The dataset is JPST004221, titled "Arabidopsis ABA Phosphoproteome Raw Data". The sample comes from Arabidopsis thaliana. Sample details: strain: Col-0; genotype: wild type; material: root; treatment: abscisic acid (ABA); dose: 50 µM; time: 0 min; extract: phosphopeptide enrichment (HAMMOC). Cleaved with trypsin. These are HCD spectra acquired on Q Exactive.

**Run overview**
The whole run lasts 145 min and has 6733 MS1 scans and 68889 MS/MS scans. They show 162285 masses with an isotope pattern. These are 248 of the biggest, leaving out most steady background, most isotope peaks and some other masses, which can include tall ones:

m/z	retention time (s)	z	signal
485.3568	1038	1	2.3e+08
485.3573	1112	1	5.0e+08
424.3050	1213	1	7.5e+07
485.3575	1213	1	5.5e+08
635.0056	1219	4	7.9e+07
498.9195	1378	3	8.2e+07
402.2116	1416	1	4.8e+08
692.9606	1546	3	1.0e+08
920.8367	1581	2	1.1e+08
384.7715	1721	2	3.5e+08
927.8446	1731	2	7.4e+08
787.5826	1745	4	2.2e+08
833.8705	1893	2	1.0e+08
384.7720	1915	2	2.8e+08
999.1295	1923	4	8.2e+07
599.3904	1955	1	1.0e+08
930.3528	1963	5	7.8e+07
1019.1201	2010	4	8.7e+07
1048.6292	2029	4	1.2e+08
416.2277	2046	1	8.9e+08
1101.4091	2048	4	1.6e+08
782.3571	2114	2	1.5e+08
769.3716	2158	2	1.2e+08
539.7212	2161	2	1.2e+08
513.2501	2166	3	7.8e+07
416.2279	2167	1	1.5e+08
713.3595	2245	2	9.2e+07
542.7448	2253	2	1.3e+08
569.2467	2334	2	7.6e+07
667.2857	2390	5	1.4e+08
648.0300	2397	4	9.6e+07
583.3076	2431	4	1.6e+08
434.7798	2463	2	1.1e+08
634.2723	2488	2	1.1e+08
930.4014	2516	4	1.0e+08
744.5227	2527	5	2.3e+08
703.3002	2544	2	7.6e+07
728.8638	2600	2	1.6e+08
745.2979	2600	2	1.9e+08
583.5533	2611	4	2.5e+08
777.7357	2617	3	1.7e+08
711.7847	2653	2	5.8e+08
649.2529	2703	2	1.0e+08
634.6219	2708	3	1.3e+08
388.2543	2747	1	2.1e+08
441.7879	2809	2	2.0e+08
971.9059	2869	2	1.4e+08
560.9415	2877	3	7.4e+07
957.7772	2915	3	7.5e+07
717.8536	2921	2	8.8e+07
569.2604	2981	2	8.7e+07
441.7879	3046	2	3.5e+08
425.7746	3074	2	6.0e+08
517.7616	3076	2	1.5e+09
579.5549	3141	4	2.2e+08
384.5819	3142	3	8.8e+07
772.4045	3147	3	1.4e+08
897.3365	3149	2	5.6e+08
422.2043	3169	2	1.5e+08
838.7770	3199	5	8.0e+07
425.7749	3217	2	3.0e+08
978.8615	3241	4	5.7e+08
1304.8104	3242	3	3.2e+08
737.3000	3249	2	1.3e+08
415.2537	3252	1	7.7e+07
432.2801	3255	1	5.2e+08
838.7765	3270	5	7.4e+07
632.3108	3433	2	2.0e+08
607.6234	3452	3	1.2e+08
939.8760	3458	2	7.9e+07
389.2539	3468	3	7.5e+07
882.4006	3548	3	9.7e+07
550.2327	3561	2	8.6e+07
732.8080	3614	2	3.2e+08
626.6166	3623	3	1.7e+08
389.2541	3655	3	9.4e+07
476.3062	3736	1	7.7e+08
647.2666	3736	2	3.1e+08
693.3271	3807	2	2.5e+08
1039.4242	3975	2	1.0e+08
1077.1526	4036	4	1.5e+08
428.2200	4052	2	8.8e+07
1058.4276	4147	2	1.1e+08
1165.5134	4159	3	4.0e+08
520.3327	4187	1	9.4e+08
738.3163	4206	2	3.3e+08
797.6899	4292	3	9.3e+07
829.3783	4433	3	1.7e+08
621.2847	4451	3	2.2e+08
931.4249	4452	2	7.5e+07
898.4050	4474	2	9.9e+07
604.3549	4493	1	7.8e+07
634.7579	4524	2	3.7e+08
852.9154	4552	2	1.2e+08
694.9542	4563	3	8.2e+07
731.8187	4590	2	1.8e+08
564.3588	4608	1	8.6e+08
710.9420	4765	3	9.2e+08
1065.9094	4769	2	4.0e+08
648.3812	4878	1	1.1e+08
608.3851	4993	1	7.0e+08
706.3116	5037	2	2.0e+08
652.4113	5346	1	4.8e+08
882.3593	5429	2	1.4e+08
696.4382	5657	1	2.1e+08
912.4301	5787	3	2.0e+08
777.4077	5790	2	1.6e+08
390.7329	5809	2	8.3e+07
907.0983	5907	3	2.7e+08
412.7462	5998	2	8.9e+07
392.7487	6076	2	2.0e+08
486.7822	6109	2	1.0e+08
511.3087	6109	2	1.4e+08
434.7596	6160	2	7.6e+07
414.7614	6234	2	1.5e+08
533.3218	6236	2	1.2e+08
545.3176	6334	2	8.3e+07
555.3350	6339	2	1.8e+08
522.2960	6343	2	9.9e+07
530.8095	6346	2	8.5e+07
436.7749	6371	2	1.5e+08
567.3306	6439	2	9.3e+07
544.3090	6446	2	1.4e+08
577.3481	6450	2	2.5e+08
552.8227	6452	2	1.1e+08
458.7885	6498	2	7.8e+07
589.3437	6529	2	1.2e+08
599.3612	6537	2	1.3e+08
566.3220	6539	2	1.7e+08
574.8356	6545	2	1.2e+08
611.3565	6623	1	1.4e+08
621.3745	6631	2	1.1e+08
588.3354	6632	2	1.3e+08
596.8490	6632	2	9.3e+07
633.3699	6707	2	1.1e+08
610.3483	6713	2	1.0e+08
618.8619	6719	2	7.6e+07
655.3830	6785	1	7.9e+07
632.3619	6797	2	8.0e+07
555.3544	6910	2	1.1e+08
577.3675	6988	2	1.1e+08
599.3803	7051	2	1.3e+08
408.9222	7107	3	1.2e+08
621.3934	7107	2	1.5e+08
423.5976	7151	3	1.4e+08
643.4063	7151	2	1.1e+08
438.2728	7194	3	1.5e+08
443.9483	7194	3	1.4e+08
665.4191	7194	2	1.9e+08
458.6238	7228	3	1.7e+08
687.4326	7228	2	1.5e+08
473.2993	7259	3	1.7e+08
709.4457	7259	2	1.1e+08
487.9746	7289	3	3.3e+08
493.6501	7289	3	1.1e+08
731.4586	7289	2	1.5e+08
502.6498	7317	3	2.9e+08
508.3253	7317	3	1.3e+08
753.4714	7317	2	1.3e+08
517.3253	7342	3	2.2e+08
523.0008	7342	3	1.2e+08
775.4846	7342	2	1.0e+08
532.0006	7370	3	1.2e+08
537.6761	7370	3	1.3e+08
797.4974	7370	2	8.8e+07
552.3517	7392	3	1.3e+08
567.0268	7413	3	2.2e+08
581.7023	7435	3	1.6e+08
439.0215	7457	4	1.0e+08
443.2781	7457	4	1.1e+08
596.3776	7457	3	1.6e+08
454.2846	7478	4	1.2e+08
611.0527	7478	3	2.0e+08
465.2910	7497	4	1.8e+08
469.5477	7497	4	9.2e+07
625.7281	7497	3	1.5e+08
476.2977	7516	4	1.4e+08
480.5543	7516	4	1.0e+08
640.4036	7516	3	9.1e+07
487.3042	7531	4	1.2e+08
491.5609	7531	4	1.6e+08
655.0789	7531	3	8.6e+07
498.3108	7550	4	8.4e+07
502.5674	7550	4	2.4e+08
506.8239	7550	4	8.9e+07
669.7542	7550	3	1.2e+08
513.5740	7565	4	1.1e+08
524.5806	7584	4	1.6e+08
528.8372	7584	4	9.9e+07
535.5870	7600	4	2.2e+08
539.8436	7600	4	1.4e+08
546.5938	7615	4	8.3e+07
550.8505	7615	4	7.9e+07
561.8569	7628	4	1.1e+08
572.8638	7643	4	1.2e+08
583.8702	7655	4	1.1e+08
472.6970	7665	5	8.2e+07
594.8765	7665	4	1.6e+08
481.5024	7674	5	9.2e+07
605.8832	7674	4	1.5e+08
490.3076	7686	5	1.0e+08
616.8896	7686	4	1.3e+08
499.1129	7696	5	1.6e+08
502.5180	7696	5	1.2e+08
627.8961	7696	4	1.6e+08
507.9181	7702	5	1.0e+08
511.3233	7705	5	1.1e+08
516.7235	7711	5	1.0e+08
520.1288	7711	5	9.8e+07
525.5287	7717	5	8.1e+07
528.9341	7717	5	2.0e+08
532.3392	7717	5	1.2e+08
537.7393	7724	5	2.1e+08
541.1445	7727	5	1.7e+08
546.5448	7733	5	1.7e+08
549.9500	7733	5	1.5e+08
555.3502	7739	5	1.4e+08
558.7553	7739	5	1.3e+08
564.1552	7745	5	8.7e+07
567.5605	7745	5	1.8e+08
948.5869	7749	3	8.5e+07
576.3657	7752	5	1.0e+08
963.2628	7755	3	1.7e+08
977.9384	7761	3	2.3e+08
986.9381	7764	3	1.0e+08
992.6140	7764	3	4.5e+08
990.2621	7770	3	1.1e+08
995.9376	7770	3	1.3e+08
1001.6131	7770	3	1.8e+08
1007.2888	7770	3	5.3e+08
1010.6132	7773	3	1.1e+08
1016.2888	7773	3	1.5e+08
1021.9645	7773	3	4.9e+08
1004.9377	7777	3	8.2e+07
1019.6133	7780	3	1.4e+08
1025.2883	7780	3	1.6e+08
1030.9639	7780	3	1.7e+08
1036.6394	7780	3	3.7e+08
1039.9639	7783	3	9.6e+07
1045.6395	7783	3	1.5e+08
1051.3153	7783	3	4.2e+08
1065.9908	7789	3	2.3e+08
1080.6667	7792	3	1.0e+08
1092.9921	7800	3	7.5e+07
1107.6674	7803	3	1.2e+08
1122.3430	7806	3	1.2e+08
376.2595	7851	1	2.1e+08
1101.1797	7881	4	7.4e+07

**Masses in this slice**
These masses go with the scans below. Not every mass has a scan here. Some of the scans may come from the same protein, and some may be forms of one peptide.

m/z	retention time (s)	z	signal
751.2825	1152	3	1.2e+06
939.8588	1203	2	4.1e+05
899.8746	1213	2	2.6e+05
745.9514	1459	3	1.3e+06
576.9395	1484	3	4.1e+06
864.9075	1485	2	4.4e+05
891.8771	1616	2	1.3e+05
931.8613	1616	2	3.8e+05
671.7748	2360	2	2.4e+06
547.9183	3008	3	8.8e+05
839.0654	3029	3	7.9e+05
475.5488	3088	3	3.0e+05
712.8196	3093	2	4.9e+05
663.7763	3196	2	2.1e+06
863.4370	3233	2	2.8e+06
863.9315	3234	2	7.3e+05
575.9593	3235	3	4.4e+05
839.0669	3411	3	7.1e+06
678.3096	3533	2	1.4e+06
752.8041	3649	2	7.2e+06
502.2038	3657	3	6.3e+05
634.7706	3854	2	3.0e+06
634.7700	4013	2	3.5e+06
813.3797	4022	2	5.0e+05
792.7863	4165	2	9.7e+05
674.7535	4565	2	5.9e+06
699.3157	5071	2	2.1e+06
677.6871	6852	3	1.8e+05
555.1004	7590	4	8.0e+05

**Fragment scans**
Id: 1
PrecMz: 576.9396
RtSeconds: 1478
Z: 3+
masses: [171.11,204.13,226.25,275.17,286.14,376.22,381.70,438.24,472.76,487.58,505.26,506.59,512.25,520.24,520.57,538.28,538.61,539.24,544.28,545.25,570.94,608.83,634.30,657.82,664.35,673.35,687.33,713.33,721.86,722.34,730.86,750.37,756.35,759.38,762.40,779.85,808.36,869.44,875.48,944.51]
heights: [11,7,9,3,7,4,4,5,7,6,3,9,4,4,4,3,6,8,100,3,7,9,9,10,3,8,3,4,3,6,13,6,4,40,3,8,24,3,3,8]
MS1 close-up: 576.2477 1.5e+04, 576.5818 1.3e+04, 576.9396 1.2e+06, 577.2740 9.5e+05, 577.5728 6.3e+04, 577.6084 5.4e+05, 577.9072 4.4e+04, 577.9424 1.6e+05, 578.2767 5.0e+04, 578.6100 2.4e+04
Shortlist:
1. LGDEGSKS(+79.97)IKEETAGK 95%
Peak assignments:
b2: 171.11
y2: 204.13
y3: 275.17
b3: 286.14
y4: 376.22
y7(2+): 381.70
y8(2+): 438.24
y9-98(2+): 472.76
y5: 505.26
y14(3+): 520.24
y14(3+) iso1: 520.57
y15(3+): 539.24
parent-98(3+): 544.28
parent-18(3+): 570.94
y12-98(2+): 608.83
y6: 634.30
y12(2+): 657.82
y13-98(2+): 673.35
b7: 687.33
y13-18(2+): 713.33
y13(2+): 722.34
y14-98(2+): 730.86
b8-98: 756.35
y15-98(2+): 759.38
y7: 762.40
y14(2+): 779.85
y15(2+): 808.36
b9-98: 869.44
y8: 875.48
y9-98: 944.51

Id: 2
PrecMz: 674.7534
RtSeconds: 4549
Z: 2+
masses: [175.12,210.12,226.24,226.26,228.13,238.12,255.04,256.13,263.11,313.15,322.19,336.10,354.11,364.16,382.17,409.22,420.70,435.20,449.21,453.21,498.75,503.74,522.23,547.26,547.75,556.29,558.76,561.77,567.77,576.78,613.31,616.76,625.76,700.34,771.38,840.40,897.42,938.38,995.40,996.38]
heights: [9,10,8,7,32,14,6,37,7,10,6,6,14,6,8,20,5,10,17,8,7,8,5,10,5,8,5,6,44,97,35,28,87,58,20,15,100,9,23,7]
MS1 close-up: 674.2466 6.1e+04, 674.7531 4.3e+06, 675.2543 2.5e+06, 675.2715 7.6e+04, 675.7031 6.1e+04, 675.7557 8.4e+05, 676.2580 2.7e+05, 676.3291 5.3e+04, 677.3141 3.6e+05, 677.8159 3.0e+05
Shortlist:
1. S(+79.97)SVGS(+79.97)ASGFSFR 70%
2. SS(+79.97)VGS(+79.97)ASGFSFR 30%
Peak assignments for the leading candidate:
y1: 175.12
b2: 255.04
b3-98: 256.13
b4-98: 313.15
y2: 322.19
b3-18: 336.10
b3: 354.11
y3: 409.22
y8-98(2+): 420.70
y9-98(2+): 449.21
y10-98(2+): 498.75
y4: 556.29
y5: 613.31
parent-98(2+): 625.76
y6: 700.34
y7: 771.38
y8-98: 840.40
y9-98: 897.42
y8: 938.38
y9: 995.40

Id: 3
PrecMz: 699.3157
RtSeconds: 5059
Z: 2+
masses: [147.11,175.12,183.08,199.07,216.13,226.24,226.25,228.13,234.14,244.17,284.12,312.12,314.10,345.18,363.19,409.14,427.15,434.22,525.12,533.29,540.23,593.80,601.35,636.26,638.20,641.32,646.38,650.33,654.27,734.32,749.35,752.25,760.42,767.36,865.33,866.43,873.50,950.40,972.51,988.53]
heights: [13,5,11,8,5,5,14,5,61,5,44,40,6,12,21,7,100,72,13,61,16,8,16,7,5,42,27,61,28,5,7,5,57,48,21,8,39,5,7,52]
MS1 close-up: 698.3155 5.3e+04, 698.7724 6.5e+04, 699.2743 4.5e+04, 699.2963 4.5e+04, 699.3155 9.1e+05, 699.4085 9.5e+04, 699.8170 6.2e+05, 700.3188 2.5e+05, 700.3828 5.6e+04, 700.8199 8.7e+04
Shortlist:
1. (+42.01)-AS(+79.97)EDLNIVAESK 99%
Peak assignments:
y1: 147.11
b2-98: 183.08
y2-18: 216.13
int LN: 228.13
y2: 234.14
b3-98: 312.12
y3-18: 345.18
y3: 363.19
b4-98: 427.15
y4: 434.22
b4: 525.12
y5: 533.29
b5-98: 540.23
y11-98(2+): 593.80
y6: 646.38
parent-98(2+): 650.33
b6-98: 654.27
b6: 752.25
y7: 760.42
b7-98: 767.36
b7: 865.33
b8-98: 866.43
y8: 873.50
y9: 988.53

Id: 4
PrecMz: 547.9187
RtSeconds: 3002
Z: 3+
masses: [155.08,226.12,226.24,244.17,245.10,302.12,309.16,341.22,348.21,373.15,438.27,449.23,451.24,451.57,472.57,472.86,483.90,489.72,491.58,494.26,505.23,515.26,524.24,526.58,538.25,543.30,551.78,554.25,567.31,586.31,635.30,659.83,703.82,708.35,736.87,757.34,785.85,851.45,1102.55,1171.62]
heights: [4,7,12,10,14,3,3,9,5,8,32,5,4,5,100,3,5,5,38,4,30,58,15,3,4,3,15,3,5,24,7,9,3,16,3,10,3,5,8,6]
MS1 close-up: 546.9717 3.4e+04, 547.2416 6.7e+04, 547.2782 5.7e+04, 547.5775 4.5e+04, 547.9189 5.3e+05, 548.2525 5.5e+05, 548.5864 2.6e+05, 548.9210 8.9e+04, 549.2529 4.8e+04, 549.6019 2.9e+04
Shortlist:
1. AGPM(+15.99)PS(+79.97)FYKEPPPK 99%
Peak assignments:
int GP: 155.08
b3: 226.12
y2: 244.17
int PM(+15.99): 245.10
int GPM(+15.99): 302.12
b4-64: 309.16
y3: 341.22
y6(2+): 348.21
b4: 373.15
y4: 438.27
y12(3+): 505.23
parent-98(3+): 515.26
y13(3+): 524.24
y5: 567.31
y10-98(2+): 586.31
y10(2+): 635.30
y11-98(2+): 659.83
y12-98(2+): 708.35
y13-98(2+): 736.87
y12(2+): 757.34
y13(2+): 785.85
y10-98: 1171.62

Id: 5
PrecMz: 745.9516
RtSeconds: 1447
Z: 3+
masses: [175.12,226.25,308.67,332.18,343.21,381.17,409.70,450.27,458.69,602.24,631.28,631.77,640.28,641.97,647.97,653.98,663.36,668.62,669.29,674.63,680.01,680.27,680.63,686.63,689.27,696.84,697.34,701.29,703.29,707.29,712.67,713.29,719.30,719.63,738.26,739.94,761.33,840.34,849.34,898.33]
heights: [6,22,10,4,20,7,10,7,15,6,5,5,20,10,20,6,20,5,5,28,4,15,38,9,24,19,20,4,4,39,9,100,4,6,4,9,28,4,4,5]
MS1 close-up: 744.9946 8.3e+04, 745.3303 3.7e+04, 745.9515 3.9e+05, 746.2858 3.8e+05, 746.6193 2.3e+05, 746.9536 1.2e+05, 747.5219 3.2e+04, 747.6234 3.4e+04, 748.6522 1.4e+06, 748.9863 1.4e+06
Shortlist:
1. HRRPS(+79.97)SDSMS(+79.97)SSPPGS(+79.97)PAR 40%
2. HRRPS(+79.97)SDS(+79.97)MSSSPPGS(+79.97)PAR 20%
3. HRRPS(+79.97)SDSMSSS(+79.97)PPGS(+79.97)PAR 15%
Peak assignments for the leading candidate:
y1: 175.12
b5-98(2+): 308.67
y7-98(2+): 332.18
y3: 343.21
y7(2+): 381.17
b7-98(2+): 409.70
b3: 450.27
b7(2+): 458.69
b10-98(2+): 602.24
y7-98: 663.36
b12-98(2+): 689.27
parent-98(3+): 713.29
b12(2+): 738.26
parent-18(3+): 739.94
y7: 761.33
b16-98(2+): 898.33

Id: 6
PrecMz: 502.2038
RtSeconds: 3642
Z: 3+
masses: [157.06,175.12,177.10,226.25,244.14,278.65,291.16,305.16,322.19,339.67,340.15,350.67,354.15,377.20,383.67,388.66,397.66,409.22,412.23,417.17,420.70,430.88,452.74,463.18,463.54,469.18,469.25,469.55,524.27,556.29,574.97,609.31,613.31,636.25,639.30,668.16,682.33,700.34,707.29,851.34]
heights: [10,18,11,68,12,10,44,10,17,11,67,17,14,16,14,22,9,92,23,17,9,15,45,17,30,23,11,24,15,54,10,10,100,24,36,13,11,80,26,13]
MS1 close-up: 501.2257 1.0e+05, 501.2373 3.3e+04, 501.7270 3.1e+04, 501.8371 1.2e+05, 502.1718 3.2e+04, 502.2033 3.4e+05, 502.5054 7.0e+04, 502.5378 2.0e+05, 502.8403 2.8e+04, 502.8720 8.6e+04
Shortlist:
1. RSS(+79.97)VGS(+79.97)ASGFSFR 85%
2. RS(+79.97)SVGS(+79.97)ASGFSFR 10%
Peak assignments for the leading candidate:
y1: 175.12
b2: 244.14
y4(2+): 278.65
y2-17: 305.16
y2: 322.19
y6(2+): 350.67
b7-98(2+): 354.15
b8-98(2+): 397.66
y3: 409.22
b4-98: 412.23
y8-98(2+): 420.70
b5-98: 469.25
parent-98(3+): 469.55
y4: 556.29
y5: 613.31
b6-98: 636.25
y6-18: 682.33
y6: 700.34
b7-98: 707.29
b9-98: 851.34

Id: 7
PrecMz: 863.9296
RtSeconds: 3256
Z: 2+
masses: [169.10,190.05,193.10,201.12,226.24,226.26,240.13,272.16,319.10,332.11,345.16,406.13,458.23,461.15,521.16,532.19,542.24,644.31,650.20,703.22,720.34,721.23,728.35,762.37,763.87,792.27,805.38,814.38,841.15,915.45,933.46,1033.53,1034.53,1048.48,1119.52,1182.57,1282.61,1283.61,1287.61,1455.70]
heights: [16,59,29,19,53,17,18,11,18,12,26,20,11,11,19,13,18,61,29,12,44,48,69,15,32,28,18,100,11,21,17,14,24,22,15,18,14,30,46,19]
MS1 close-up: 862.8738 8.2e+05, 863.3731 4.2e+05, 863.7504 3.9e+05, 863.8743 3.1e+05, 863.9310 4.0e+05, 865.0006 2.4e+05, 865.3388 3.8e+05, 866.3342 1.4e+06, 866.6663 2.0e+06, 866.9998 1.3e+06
Shortlist:
1. SIAPAPAAN(+0.98)NVPYGNNR 85%
Peak assignments:
b2: 201.12
int APA: 240.13
b3: 272.16
y12(2+): 644.31
y6: 720.34
y14(2+): 728.35
y15(2+): 763.87
y8: 933.46
y9: 1048.48
y10: 1119.52
y12: 1287.61
y14: 1455.70

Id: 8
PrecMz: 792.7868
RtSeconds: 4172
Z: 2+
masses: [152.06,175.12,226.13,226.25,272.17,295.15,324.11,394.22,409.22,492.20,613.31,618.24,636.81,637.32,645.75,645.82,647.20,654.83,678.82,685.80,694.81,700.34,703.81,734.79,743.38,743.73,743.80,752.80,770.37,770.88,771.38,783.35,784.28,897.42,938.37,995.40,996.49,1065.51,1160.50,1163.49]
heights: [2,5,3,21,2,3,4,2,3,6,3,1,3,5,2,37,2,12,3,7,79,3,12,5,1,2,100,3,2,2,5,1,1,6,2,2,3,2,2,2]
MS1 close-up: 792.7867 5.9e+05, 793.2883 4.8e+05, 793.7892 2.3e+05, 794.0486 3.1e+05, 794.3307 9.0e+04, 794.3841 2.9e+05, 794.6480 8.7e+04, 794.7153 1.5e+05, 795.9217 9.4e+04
Relative to scan 6, the neutral mass is about 79.97 Da heavier. Recurring here: scan 6's y1, y3, y5 and y6. Moved by the same mass: that scan's b2 to 324.11.
Shortlist:
1. RS(+79.97)S(+79.97)VGS(+79.97)ASGFSFR 55%
Peak assignments:
y1: 175.12
b2-98: 226.13
b2: 324.11
y3: 409.22
b4-98: 492.20
y5: 613.31
b5: 647.20
y6: 700.34
parent-98(2+): 743.80
y7: 771.38
parent-17(2+): 784.28
y9-98: 897.42
y8: 938.37
y9: 995.40
y10-98: 996.49
y11-98: 1163.49

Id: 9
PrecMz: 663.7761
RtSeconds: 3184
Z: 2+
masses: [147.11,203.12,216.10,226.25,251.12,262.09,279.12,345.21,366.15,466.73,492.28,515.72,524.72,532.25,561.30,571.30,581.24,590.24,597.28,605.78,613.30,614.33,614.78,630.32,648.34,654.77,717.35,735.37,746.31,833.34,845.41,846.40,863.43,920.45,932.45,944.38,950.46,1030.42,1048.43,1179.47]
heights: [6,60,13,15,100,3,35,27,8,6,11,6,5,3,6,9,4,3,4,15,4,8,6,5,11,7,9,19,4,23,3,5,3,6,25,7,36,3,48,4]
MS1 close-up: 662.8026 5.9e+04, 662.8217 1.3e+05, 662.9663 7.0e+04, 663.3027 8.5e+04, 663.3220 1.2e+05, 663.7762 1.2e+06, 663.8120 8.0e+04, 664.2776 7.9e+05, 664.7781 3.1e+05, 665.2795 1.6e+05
Shortlist:
1. FMSQSSS(+79.97)FPTK 85%
2. FMSQSS(+79.97)SFPTK 10%
Peak assignments for the leading candidate:
y1: 147.11
int SQ: 216.10
a2: 251.12
b2: 279.12
y3: 345.21
b3: 366.15
y4: 492.28
y9-18(2+): 515.72
y9(2+): 524.72
y5-98: 561.30
b5: 581.24
y10(2+): 590.24
y6-98: 648.34
parent-18(2+): 654.77
y7-98: 735.37
y6: 746.31
y7: 833.34
y8-98: 863.43
y8-17: 944.38
y9-98: 950.46
y9-18: 1030.42
y9: 1048.43
y10: 1179.47

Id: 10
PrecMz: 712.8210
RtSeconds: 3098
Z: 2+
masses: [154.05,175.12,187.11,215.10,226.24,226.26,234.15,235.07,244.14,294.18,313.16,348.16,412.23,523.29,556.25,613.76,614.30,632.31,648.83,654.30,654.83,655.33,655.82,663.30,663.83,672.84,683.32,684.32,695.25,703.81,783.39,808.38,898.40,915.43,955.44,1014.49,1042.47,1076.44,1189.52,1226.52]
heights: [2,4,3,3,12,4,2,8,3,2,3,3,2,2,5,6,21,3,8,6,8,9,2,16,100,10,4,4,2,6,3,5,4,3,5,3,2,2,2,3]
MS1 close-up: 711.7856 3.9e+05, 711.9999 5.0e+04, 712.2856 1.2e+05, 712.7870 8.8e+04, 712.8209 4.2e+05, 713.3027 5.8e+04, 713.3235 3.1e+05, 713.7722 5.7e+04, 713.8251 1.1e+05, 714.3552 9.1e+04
Shortlist:
1. RSS(+79.97)VGSASGFSFR 85%
2. RS(+79.97)SVGSASGFSFR 5%
Peak assignments for the leading candidate:
y1: 175.12
b2: 244.14
b3-98: 313.16
b4-98: 412.23
parent-98(2+): 663.83
y6-17: 683.32
parent-18(2+): 703.81
y9-17: 898.40
y9: 915.43
y10: 1014.49

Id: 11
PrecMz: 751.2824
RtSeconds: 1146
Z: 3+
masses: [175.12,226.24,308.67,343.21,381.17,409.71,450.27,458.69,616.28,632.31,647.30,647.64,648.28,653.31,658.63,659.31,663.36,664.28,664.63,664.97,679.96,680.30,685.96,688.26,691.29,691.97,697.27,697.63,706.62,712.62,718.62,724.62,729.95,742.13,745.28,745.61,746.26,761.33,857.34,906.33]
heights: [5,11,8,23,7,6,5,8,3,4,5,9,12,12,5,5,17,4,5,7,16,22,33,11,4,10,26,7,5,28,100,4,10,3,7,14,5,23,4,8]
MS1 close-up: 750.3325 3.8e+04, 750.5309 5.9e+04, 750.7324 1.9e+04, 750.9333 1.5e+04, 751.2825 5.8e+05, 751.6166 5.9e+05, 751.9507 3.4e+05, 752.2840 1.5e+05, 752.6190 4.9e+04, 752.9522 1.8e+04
Shortlist:
1. HRRPS(+79.97)SDSM(+15.99)SSS(+79.97)PPGS(+79.97)PAR 60%
2. HRRPS(+79.97)SDSM(+15.99)S(+79.97)SSPPGS(+79.97)PAR 10%
3. HRRPSS(+79.97)DSM(+15.99)SSS(+79.97)PPGS(+79.97)PAR 10%
4. HRRPS(+79.97)SDSM(+15.99)SS(+79.97)SPPGS(+79.97)PAR 5%
Peak assignments for the leading candidate:
y1: 175.12
b5-98(2+): 308.67
y3: 343.21
y7(2+): 381.17
b7-98(2+): 409.71
b3: 450.27
b7(2+): 458.69
y7-98: 663.36
y6: 664.28
b12-98(2+): 697.27
parent-98(3+): 718.62
parent-64(3+): 729.95
parent-18(3+): 745.28
parent-17(3+): 745.61
b12(2+): 746.26
y7: 761.33
b16-98(2+): 906.33

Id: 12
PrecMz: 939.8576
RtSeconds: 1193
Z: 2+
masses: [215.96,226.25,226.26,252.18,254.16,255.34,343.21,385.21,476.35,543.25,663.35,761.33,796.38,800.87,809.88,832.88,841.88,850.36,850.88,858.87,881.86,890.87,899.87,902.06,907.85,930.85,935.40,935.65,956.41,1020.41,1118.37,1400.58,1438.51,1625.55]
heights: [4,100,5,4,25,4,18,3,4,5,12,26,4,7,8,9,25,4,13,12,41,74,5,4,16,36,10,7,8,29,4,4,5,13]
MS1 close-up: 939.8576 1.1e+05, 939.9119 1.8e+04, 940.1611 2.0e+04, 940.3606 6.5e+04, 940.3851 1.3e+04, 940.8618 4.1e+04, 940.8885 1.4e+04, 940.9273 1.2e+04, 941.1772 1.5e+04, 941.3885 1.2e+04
Shortlist:
1. RPSSDSM(+15.99)SSS(+79.97)PPGS(+79.97)PAR 45%
2. RPSSDSM(+15.99)S(+79.97)SSPPGS(+79.97)PAR 20%
3. RPSSDS(+79.97)M(+15.99)SSSPPGS(+79.97)PAR 20%
Peak assignments for the leading candidate:
b2: 254.16
y3: 343.21
b5: 543.25
y7-98: 663.35
y7: 761.33
parent-98(2+): 890.87
parent-64(2+): 907.85
parent-18(2+): 930.85
b10-98: 1020.41
b10: 1118.37
b14-98: 1438.51
y15: 1625.55

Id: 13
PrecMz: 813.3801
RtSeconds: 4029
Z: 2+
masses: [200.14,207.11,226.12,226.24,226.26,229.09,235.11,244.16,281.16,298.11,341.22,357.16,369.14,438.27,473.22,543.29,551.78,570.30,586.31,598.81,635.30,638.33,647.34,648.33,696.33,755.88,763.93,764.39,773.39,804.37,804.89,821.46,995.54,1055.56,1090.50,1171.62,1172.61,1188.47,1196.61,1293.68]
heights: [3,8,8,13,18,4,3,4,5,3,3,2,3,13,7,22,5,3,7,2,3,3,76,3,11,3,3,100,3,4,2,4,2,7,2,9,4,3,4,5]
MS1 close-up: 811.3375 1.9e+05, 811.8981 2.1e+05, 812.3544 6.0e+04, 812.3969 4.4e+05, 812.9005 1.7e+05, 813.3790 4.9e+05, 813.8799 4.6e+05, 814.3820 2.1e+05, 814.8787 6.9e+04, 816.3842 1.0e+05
Shortlist:
1. SFPGGSGPIRVPS(+79.97)C(+57.02)K 90%
Peak assignments:
a2: 207.11
b2: 235.11
y4-98: 473.22
y11-98(2+): 570.30
y12-98(2+): 598.81
y13-98(2+): 647.34
y13(2+): 696.33
parent-98(2+): 764.39
parent-18(2+): 804.37
y9-98: 995.54
b11: 1055.56
y12-98: 1196.61
y13-98: 1293.68

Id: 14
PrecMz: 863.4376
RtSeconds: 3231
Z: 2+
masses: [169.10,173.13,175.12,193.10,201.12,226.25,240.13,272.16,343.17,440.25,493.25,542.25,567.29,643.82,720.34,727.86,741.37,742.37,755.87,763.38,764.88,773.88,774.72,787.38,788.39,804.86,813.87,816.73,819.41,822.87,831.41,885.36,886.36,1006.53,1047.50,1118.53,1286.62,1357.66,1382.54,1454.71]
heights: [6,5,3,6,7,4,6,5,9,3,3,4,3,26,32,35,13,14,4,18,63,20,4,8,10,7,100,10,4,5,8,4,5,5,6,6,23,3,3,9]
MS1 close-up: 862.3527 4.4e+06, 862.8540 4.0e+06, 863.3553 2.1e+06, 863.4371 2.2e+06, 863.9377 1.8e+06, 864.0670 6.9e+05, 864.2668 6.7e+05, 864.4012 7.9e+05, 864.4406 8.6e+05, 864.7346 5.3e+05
Against scan 7, this peptide measures about 0.98 Da lighter. The peaks in common include scan 7's b2, b3 and y6. Moved by the same mass, divided by the ion's charge: that scan's y9 to 1047.50, y10 to 1118.53, y12 to 1286.62, y12(2+) to 643.82, y14 to 1454.71.
Shortlist:
1. SIAPAPAANNVPYGNNR 99%
Peak assignments:
a2: 173.13
y1: 175.12
b2: 201.12
int APA: 240.13
b3: 272.16
b5: 440.25
int PAANNV: 567.29
y12(2+): 643.82
y6: 720.34
y14(2+): 727.86
y15(2+): 763.38
y7: 819.41
b11: 1006.53
y9: 1047.50
y10: 1118.53
y12: 1286.62
y13: 1357.66
y14: 1454.71

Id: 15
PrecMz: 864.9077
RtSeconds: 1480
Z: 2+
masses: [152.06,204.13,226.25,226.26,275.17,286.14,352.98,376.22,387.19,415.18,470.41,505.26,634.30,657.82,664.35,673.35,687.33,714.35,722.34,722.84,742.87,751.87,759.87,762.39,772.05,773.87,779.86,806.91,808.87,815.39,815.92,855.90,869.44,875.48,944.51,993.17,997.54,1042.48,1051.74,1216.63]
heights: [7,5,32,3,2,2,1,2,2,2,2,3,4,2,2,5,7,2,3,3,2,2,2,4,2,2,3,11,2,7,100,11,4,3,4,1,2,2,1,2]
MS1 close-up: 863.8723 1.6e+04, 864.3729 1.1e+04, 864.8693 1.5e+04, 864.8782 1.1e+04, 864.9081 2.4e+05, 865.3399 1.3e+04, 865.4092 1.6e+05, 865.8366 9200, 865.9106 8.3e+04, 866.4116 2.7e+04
Same neutral mass as scan 1, in a different charge state and at about the same time. The peaks in common include scan 1's y4, y5, y6, y7, y8, y12(2+), y13(2+) and y14(2+).
Shortlist:
1. LGDEGSKS(+79.97)IKEETAGK 98%
Peak assignments:
y2: 204.13
y3: 275.17
b3: 286.14
y4: 376.22
a4: 387.19
b4: 415.18
y5: 505.26
y6: 634.30
y12(2+): 657.82
y13-98(2+): 673.35
b7: 687.33
b14-98(2+): 714.35
y13(2+): 722.34
y13(2+) iso1: 722.84
b15-98(2+): 742.87
y7: 762.39
y14(2+): 779.86
parent-98(2+): 815.92
parent-18(2+): 855.90
b9-98: 869.44
y8: 875.48
y9-98: 944.51
b10-98: 997.54
y9: 1042.48
y12-98: 1216.63

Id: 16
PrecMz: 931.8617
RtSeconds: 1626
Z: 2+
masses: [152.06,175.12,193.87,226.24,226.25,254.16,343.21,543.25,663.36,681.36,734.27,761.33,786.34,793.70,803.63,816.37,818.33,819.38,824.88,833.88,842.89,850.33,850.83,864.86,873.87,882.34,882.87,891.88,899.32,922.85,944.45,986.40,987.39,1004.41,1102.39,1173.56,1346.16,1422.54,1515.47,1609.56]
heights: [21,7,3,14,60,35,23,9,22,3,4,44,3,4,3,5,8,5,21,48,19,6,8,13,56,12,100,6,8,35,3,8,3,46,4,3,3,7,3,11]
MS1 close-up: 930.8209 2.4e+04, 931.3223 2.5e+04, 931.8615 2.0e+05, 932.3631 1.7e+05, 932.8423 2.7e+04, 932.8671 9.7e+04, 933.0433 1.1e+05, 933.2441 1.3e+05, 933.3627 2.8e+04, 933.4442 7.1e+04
Shortlist:
1. RPSSDS(+79.97)MSSSPPGS(+79.97)PAR 55%
2. RPSSDSMSSS(+79.97)PPGS(+79.97)PAR 25%
Peak assignments for the leading candidate:
y1: 175.12
b2: 254.16
y3: 343.21
b5: 543.25
y7-98: 663.36
y7: 761.33
parent-98(2+): 882.87
parent-18(2+): 922.85
b10-98: 1004.41
b10: 1102.39
b14-98: 1422.54
y15: 1609.56

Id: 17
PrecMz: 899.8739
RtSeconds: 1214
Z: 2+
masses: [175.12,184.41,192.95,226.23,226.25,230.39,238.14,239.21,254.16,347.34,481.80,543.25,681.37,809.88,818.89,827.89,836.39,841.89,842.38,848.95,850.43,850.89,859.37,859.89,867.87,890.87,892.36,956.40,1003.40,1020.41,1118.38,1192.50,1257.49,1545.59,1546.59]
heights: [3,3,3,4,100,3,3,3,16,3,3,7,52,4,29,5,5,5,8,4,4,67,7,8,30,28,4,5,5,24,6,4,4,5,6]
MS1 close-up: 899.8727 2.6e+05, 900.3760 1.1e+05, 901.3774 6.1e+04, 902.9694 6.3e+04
Shortlist:
1. RPSSDSM(+15.99)SSS(+79.97)PPGSPAR 60%
2. RPSSDS(+79.97)M(+15.99)SSSPPGSPAR 10%
3. RPSSDSM(+15.99)S(+79.97)SSPPGSPAR 10%
Peak assignments for the leading candidate:
y1: 175.12
b2: 254.16
b5: 543.25
y7: 681.37
parent-98(2+): 850.89
parent-64(2+): 867.87
parent-18(2+): 890.87
b10-98: 1020.41
b10: 1118.38
y12-64: 1192.50
y15: 1545.59
y15 iso1: 1546.59

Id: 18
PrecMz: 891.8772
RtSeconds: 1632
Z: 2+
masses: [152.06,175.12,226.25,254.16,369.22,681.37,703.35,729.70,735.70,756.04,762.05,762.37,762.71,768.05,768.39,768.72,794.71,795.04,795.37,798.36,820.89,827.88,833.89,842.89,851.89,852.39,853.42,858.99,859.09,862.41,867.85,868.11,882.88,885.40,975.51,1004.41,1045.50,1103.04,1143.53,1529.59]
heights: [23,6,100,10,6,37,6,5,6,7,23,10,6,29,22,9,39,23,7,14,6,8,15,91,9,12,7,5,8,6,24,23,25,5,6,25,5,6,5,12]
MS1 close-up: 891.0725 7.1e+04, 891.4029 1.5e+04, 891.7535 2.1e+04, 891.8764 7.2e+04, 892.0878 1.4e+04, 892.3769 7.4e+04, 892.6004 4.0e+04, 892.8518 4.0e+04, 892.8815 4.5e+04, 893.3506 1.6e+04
Shortlist:
1. RPSSDSMSS(+79.97)SPPGSPAR 20%
2. RPSSDS(+79.97)MSSSPPGSPAR 15%
3. RPSSDSMSSS(+79.97)PPGSPAR 15%
4. RPSS(+79.97)DSMSSSPPGSPAR 15%
Peak assignments for the leading candidate:
y1: 175.12
b2: 254.16
y7: 681.37
parent-98(2+): 842.89
parent-18(2+): 882.88
b10-98: 1004.41
y15: 1529.59

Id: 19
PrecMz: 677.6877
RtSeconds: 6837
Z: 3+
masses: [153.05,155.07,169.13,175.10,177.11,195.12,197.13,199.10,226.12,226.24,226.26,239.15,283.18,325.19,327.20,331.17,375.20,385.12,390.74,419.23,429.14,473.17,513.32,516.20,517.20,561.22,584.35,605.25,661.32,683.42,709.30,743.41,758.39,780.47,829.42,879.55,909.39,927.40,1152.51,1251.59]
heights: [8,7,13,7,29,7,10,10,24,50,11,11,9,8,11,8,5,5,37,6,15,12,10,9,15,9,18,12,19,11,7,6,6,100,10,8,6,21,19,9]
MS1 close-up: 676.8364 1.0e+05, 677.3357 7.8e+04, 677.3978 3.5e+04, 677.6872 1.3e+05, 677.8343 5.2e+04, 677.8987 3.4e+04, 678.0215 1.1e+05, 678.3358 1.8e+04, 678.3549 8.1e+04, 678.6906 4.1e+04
Shortlist:
1. S(+79.97)PSPFLFAPQVPVAPLQR 70%
2. SPS(+79.97)PFLFAPQVPVAPLQR 20%
Peak assignments for the leading candidate:
int VP-28: 169.13
int VP: 197.13
int PQ: 226.12
int PQV: 325.19
y7(2+): 390.74
y4: 513.32
y5: 584.35
y6: 683.42
b6: 709.30
b7-98: 758.39
y7: 780.47
b8-98: 829.42
y8: 879.55
b8-18: 909.39
b8: 927.40
b10: 1152.51
b11: 1251.59

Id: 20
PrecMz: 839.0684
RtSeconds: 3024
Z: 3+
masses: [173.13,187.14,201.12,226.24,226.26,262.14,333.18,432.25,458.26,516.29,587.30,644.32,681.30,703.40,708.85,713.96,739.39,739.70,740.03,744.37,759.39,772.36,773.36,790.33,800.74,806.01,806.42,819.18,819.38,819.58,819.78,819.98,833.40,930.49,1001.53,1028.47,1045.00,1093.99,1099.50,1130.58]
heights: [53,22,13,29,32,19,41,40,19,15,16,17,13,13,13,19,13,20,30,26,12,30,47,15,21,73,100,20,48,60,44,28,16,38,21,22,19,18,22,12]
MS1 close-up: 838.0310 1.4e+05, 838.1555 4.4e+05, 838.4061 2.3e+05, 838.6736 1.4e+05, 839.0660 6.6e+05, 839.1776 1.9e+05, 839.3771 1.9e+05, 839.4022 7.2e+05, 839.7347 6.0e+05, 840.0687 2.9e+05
Shortlist:
1. SIKEETAGKDVEEAGST(+79.97)TAVVADK 50%
2. SIKEETAGKDVEEAGS(+79.97)TTAVVADK 45%
Peak assignments for the leading candidate:
a2: 173.13
b2: 201.12
y2: 262.14
y3: 333.18
y4: 432.25
b4: 458.26
b5: 587.30
b12(2+): 644.32
y7: 703.40
b13(2+): 708.85
b14(2+): 744.37
b7: 759.39
y22(3+): 772.36
y10-98: 930.49
y11-98: 1001.53
y10: 1028.47
y21-98(2+): 1045.00
y21(2+): 1093.99
y11: 1099.50
y12-98: 1130.58

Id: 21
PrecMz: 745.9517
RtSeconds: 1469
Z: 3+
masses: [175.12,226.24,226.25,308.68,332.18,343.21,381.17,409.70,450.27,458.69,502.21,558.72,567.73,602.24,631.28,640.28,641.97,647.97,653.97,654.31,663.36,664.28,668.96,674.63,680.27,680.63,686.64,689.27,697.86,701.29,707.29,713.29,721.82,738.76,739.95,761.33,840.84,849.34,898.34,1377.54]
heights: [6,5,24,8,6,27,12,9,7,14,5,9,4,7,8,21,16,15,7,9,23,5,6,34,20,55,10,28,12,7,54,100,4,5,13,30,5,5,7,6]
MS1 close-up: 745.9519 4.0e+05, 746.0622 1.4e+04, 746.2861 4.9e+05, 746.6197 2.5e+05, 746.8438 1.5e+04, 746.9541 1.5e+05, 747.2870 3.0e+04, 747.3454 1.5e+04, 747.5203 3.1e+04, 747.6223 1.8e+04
Shortlist:
1. HRRPS(+79.97)SDSMSSS(+79.97)PPGS(+79.97)PAR 45%
2. HRRPS(+79.97)SDSMS(+79.97)SSPPGS(+79.97)PAR 35%
3. HRRPS(+79.97)SDS(+79.97)MSSSPPGS(+79.97)PAR 5%
Peak assignments for the leading candidate:
y1: 175.12
b5-98(2+): 308.68
y7-98(2+): 332.18
y3: 343.21
y7(2+): 381.17
b7-98(2+): 409.70
b3: 450.27
b7(2+): 458.69
b8(2+): 502.21
b9-18(2+): 558.72
b9(2+): 567.73
b10-18(2+): 602.24
y7-98: 663.36
y6: 664.28
b12-98(2+): 689.27
parent-98(3+): 713.29
parent-18(3+): 739.95
y7: 761.33
b16-98(2+): 898.34
b12-98: 1377.54

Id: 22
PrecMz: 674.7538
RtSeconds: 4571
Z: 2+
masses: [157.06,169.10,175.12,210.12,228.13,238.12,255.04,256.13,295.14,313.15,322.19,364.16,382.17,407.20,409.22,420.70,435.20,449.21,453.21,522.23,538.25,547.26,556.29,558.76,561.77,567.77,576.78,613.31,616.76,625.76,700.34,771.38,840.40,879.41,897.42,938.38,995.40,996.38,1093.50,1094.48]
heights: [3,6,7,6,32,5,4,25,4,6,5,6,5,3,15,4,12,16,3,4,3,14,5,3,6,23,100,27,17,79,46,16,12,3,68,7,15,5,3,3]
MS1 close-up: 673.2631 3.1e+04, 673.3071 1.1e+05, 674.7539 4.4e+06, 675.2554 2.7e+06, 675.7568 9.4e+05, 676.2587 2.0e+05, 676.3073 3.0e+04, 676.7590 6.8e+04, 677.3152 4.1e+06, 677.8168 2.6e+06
Relative to scan 6, this peptide measures about 156.10 Da lighter. Recurring here: that scan's y1, y2, y3, y4, y5 and y6.
Shortlist:
1. SS(+79.97)VGS(+79.97)ASGFSFR 60%
2. S(+79.97)SVGS(+79.97)ASGFSFR 40%
Peak assignments for the leading candidate:
b2-98: 157.06
y1: 175.12
b2: 255.04
b3-98: 256.13
b4-98: 313.15
y2: 322.19
y3: 409.22
y8-98(2+): 420.70
y9-98(2+): 449.21
y4: 556.29
y5: 613.31
parent-98(2+): 625.76
y6: 700.34
y7: 771.38
y8-98: 840.40
y9-98: 897.42
y8: 938.38
y9: 995.40

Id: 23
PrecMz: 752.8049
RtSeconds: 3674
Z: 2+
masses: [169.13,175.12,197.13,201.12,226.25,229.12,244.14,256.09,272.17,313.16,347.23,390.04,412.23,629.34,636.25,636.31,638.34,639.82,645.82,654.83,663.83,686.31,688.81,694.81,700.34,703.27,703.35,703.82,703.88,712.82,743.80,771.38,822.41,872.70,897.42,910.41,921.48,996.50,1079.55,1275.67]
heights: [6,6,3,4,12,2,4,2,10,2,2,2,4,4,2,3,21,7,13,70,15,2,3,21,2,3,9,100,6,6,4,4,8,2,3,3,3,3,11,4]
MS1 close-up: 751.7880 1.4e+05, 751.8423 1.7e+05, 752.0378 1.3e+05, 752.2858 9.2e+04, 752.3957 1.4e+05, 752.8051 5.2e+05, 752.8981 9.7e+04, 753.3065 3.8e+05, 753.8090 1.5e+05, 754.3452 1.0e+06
The same neutral mass as scan 6, at another charge. Shared peaks include that scan's b2, y1 and y6.
Shortlist:
1. RSS(+79.97)VGS(+79.97)ASGFSFR 90%
2. RS(+79.97)SVGS(+79.97)ASGFSFR 5%
Peak assignments for the leading candidate:
y1: 175.12
b2: 244.14
b3-98: 313.16
b4-98: 412.23
b6-98: 636.25
y6: 700.34
parent-98(2+): 703.82
parent-18(2+): 743.80
y7: 771.38
y9-98: 897.42
y10-98: 996.50

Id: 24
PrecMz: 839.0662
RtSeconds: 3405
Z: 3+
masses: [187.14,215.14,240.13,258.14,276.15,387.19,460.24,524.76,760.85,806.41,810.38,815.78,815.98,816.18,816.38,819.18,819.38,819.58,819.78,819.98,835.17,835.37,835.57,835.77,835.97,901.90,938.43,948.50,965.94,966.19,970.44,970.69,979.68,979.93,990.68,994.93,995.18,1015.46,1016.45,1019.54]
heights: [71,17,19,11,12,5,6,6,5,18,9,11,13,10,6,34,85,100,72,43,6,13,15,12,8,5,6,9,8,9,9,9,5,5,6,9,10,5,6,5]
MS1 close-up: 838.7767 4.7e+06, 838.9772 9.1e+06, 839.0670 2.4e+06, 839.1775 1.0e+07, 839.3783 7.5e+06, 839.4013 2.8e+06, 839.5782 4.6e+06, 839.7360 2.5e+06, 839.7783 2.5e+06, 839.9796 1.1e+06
Shortlist:
1. S(+79.97)IKEETAGKDVEEAGSTTAVVADK 55%
Peak assignments:
parent-98(3+): 806.41
y10: 948.50
y11: 1019.54

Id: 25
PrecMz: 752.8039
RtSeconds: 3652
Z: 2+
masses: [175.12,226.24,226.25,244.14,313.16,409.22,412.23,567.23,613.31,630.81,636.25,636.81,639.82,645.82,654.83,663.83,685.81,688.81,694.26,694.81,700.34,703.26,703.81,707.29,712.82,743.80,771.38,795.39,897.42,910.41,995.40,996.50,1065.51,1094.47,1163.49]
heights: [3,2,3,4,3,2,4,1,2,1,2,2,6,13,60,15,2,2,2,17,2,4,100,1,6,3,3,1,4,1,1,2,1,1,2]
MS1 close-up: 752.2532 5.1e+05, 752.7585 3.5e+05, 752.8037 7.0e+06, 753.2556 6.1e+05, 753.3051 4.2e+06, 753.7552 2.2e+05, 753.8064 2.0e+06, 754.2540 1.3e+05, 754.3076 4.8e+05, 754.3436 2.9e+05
The same precursor as scan 23 and at about the same time. The peaks in common include that scan's b2, y1, y6 and y7.
Shortlist:
1. RSS(+79.97)VGS(+79.97)ASGFSFR 98%
Peak assignments:
y1: 175.12
b2: 244.14
b3-98: 313.16
y3: 409.22
b4-98: 412.23
b5: 567.23
y5: 613.31
b6-98: 636.25
y6: 700.34
parent-98(2+): 703.81
b7-98: 707.29
parent-18(2+): 743.80
y7: 771.38
y9-98: 897.42
y9: 995.40
y10-98: 996.50
y10: 1094.47
y11-98: 1163.49

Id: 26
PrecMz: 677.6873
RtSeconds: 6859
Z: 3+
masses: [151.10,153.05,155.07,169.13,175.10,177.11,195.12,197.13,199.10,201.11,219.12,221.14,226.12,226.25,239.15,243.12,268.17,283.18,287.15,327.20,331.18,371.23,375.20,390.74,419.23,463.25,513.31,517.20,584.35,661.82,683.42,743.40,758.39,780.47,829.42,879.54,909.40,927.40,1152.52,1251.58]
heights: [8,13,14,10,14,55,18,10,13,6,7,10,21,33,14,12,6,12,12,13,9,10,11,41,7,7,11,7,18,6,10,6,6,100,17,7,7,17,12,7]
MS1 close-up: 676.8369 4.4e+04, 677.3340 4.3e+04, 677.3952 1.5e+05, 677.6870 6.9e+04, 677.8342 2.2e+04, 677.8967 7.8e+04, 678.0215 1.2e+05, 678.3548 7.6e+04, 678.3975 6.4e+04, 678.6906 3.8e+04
Shortlist:
1. S(+79.97)PSPFLFAPQVPVAPLQR 70%
2. SPS(+79.97)PFLFAPQVPVAPLQR 15%
Peak assignments for the leading candidate:
int VP-28: 169.13
int VP: 197.13
int PQ: 226.12
int PVA: 268.17
y7(2+): 390.74
y4: 513.31
y5: 584.35
y6: 683.42
b7-98: 758.39
y7: 780.47
b8-98: 829.42
y8: 879.54
b8-18: 909.40
b8: 927.40
b10: 1152.52
b11: 1251.58

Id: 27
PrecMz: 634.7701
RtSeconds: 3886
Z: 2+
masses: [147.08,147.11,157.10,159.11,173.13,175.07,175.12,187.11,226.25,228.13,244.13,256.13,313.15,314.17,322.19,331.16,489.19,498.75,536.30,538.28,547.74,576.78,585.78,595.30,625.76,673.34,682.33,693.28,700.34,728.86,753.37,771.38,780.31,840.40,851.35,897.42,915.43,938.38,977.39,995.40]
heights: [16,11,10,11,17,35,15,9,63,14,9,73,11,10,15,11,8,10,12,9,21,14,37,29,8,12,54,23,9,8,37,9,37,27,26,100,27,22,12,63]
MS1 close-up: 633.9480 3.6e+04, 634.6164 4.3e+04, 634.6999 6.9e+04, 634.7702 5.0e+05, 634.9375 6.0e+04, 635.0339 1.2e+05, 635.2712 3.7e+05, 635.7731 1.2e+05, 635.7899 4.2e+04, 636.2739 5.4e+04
Against scan 25, this peptide measures about 236.07 Da lighter. The peaks in common include scan 25's y1 and y9. Moved by the same mass: that scan's b5 to 331.16 (b4 here).
Shortlist:
1. SSVGSASGFS(+79.97)FR 99%
Peak assignments:
a2: 147.08
int VG: 157.10
int SV-28: 159.11
b2: 175.07
y1: 175.12
int SV: 187.11
int SVG: 244.13
b3-18: 256.13
b4-18: 313.15
y2: 322.19
b4: 331.16
y3: 489.19
y10-98(2+): 498.75
y4-98: 538.28
y10(2+): 547.74
parent-98(2+): 585.78
y5-98: 595.30
parent-18(2+): 625.76
y6-98: 682.33
y5: 693.28
y7-98: 753.37
y6: 780.31
y8-98: 840.40
y7: 851.35
y9-98: 897.42
y8: 938.38
y9-18: 977.39
y9: 995.40

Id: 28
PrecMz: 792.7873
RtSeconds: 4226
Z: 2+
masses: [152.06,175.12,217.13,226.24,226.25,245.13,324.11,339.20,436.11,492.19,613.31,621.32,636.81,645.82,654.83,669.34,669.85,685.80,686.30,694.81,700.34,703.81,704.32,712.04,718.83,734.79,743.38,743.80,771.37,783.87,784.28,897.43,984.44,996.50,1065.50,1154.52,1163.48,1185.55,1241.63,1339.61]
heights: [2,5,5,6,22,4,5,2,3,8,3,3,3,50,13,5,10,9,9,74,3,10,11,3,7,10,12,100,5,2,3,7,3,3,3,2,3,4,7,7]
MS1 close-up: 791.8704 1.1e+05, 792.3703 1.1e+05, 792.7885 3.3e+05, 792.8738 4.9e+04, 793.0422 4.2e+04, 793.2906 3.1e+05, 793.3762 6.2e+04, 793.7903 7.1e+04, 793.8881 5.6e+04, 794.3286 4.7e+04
Relative to scan 23, the neutral mass is about 79.96 Da heavier. Shared peaks include that scan's y1, y6 and y7. Shifted by that mass: scan 23's b2 to 324.11.
Shortlist:
1. RS(+79.97)S(+79.97)VGS(+79.97)ASGFSFR 90%
Peak assignments:
y1: 175.12
b2: 324.11
b4-98: 492.19
y5: 613.31
y6: 700.34
parent-98(2+): 743.80
y7: 771.37
y9-98: 897.43
y10-98: 996.50
y11-98: 1163.48

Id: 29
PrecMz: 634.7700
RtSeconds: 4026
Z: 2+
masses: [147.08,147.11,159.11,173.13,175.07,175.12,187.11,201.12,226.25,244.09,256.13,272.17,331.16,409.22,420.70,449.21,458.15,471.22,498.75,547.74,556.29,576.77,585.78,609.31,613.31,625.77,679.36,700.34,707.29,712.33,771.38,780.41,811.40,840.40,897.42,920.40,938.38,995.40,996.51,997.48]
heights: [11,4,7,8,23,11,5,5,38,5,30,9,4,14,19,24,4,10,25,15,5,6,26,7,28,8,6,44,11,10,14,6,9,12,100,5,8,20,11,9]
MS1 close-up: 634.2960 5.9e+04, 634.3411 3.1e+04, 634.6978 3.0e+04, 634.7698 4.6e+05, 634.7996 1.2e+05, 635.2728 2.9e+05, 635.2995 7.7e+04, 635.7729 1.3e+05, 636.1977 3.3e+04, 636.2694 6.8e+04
Same precursor as scan 27, but 2 min later. A modification may sit on another residue here, which would move the fragments between the two sites. Shared peaks include that scan's b2, b4, y1, y8, y9 and y10(2+).
Shortlist:
1. SSVGS(+79.97)ASGFSFR 99%
Peak assignments:
a2: 147.08
int SV-28: 159.11
b2: 175.07
y1: 175.12
int SV: 187.11
b3-18: 256.13
b4: 331.16
y3: 409.22
y8-98(2+): 420.70
y9-98(2+): 449.21
b6-98: 471.22
y10-98(2+): 498.75
y10(2+): 547.74
y4: 556.29
parent-98(2+): 585.78
y5: 613.31
parent-18(2+): 625.77
y6: 700.34
y7: 771.38
y8-98: 840.40
y9-98: 897.42
y8: 938.38
y9: 995.40

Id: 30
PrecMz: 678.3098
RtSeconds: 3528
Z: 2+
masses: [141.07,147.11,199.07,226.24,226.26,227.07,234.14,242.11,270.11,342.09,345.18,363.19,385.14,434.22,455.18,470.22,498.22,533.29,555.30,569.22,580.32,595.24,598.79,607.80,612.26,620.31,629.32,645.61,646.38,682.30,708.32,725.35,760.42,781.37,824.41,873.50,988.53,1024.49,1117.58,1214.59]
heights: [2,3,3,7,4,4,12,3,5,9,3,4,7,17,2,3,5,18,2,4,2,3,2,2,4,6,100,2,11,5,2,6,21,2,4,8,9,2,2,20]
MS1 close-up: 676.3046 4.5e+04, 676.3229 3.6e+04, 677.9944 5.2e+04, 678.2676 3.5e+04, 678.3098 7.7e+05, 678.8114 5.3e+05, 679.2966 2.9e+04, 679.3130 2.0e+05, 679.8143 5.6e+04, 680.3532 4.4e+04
Against scan 3, the neutral mass is about 42.01 Da lighter. Shared peaks include that scan's y2, y3, y4, y5, y6, y7, y8 and y9.
Shortlist:
1. AS(+79.97)EDLNIVAESK 99%
Peak assignments:
b2-98: 141.07
y1: 147.11
y2: 234.14
b3-98: 270.11
y3-18: 345.18
y3: 363.19
b4-98: 385.14
y4: 434.22
b5-98: 498.22
y5: 533.29
b6-98: 612.26
parent-98(2+): 629.32
y6: 646.38
b7-98: 725.35
y7: 760.42
b8-98: 824.41
y8: 873.50
y9: 988.53
b10-98: 1024.49
y10: 1117.58

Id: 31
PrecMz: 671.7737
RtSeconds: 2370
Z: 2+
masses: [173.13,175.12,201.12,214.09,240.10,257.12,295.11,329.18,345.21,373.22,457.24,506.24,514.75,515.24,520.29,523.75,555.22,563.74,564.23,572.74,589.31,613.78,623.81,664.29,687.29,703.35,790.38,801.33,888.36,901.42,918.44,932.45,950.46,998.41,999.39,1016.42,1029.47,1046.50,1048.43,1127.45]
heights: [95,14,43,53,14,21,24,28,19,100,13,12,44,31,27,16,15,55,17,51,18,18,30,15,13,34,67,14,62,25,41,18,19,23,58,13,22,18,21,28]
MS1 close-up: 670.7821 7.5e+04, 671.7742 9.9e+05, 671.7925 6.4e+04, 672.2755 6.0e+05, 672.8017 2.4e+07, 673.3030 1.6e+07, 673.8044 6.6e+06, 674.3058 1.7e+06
Shortlist:
1. FM(+15.99)S(+79.97)QSSSFPTK 25%
2. FM(+15.99)SQS(+79.97)SSFPTK 20%
3. FM(+15.99)SQSS(+79.97)SFPTK 10%
Peak assignments for the leading candidate:
b2: 295.11
y3: 345.21
y9-98: 950.46
y9: 1048.43

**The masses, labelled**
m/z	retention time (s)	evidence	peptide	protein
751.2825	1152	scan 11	HRRPS(+79.97)SDSM(+15.99)SSS(+79.97)PPGS(+79.97)PAR (uncertain)	KINB1, if the peptide is right
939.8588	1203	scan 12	RPSSDSM(+15.99)SSS(+79.97)PPGS(+79.97)PAR (site uncertain)	KINB1
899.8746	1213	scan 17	RPSSDSM(+15.99)SSS(+79.97)PPGSPAR (site uncertain)	KINB1
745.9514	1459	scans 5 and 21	HRRPS(+79.97)SDSMSSS(+79.97)PPGS(+79.97)PAR (site uncertain)	KINB1
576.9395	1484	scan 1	LGDEGSKS(+79.97)IKEETAGK	WDL4
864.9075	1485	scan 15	LGDEGSKS(+79.97)IKEETAGK	WDL4
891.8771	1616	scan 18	RPSSDSMSS(+79.97)SPPGSPAR (only a guess)	KINB1, if the peptide is right
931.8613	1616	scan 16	RPSSDS(+79.97)MSSSPPGS(+79.97)PAR (uncertain)	KINB1, if the peptide is right
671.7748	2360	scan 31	FM(+15.99)S(+79.97)QSSSFPTK (only a guess)	WDL4, if the peptide is right
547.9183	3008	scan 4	AGPM(+15.99)PS(+79.97)FYKEPPPK	WDL4
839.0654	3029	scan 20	SIKEETAGKDVEEAGST(+79.97)TAVVADK (site uncertain)	WDL4
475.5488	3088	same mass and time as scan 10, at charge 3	RSS(+79.97)VGSASGFSFR (site uncertain)	WDL4
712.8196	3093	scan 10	RSS(+79.97)VGSASGFSFR (site uncertain)	WDL4
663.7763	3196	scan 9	FMSQSSS(+79.97)FPTK (site uncertain)	WDL4
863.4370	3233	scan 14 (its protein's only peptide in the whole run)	SIAPAPAANNVPYGNNR	SYP32 (rests on one peptide)
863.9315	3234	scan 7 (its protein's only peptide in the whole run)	SIAPAPAAN(+0.98)NVPYGNNR	SYP32 (rests on one peptide)
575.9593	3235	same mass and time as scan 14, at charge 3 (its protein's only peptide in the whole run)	SIAPAPAANNVPYGNNR	SYP32 (rests on one peptide)
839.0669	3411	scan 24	S(+79.97)IKEETAGKDVEEAGSTTAVVADK (uncertain)	WDL4, if the peptide is right
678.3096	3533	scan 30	AS(+79.97)EDLNIVAESK	WDL4
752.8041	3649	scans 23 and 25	RSS(+79.97)VGS(+79.97)ASGFSFR	WDL4
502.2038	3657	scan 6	RSS(+79.97)VGS(+79.97)ASGFSFR (site uncertain)	WDL4
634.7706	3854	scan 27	SSVGSASGFS(+79.97)FR	WDL4
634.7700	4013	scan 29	SSVGS(+79.97)ASGFSFR	WDL4
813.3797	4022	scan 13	SFPGGSGPIRVPS(+79.97)C(+57.02)K	VCS
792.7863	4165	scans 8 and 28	RS(+79.97)S(+79.97)VGS(+79.97)ASGFSFR	WDL4
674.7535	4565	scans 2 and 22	S(+79.97)SVGS(+79.97)ASGFSFR (site uncertain)	WDL4
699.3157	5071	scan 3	(+42.01)-AS(+79.97)EDLNIVAESK	WDL4
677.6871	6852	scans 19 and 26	S(+79.97)PSPFLFAPQVPVAPLQR (site uncertain)	KINB1
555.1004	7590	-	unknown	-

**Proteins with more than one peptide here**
- Scans 1, 2, 3, 4, 6, 9, 10, 15, 20, 22, 23, 25, 27, 28, 29 and 30: 7 peptides of Protein WVD2-like 4 (WDL4, Q9SJ62). These scans cover residues 2-13, 92-102, 176-206, 237-249 and 301-314 of its 432 residues. Scans 8, 24 and 31 may belong here too.
- Scans 12, 17, 19, 21 and 26: 3 peptides of SNF1-related protein kinase regulatory subunit beta-1 (KINB1, Q84VQ1). These scans cover residues 38-74 of its 283 residues. Scans 5, 11, 16 and 18 may belong here too.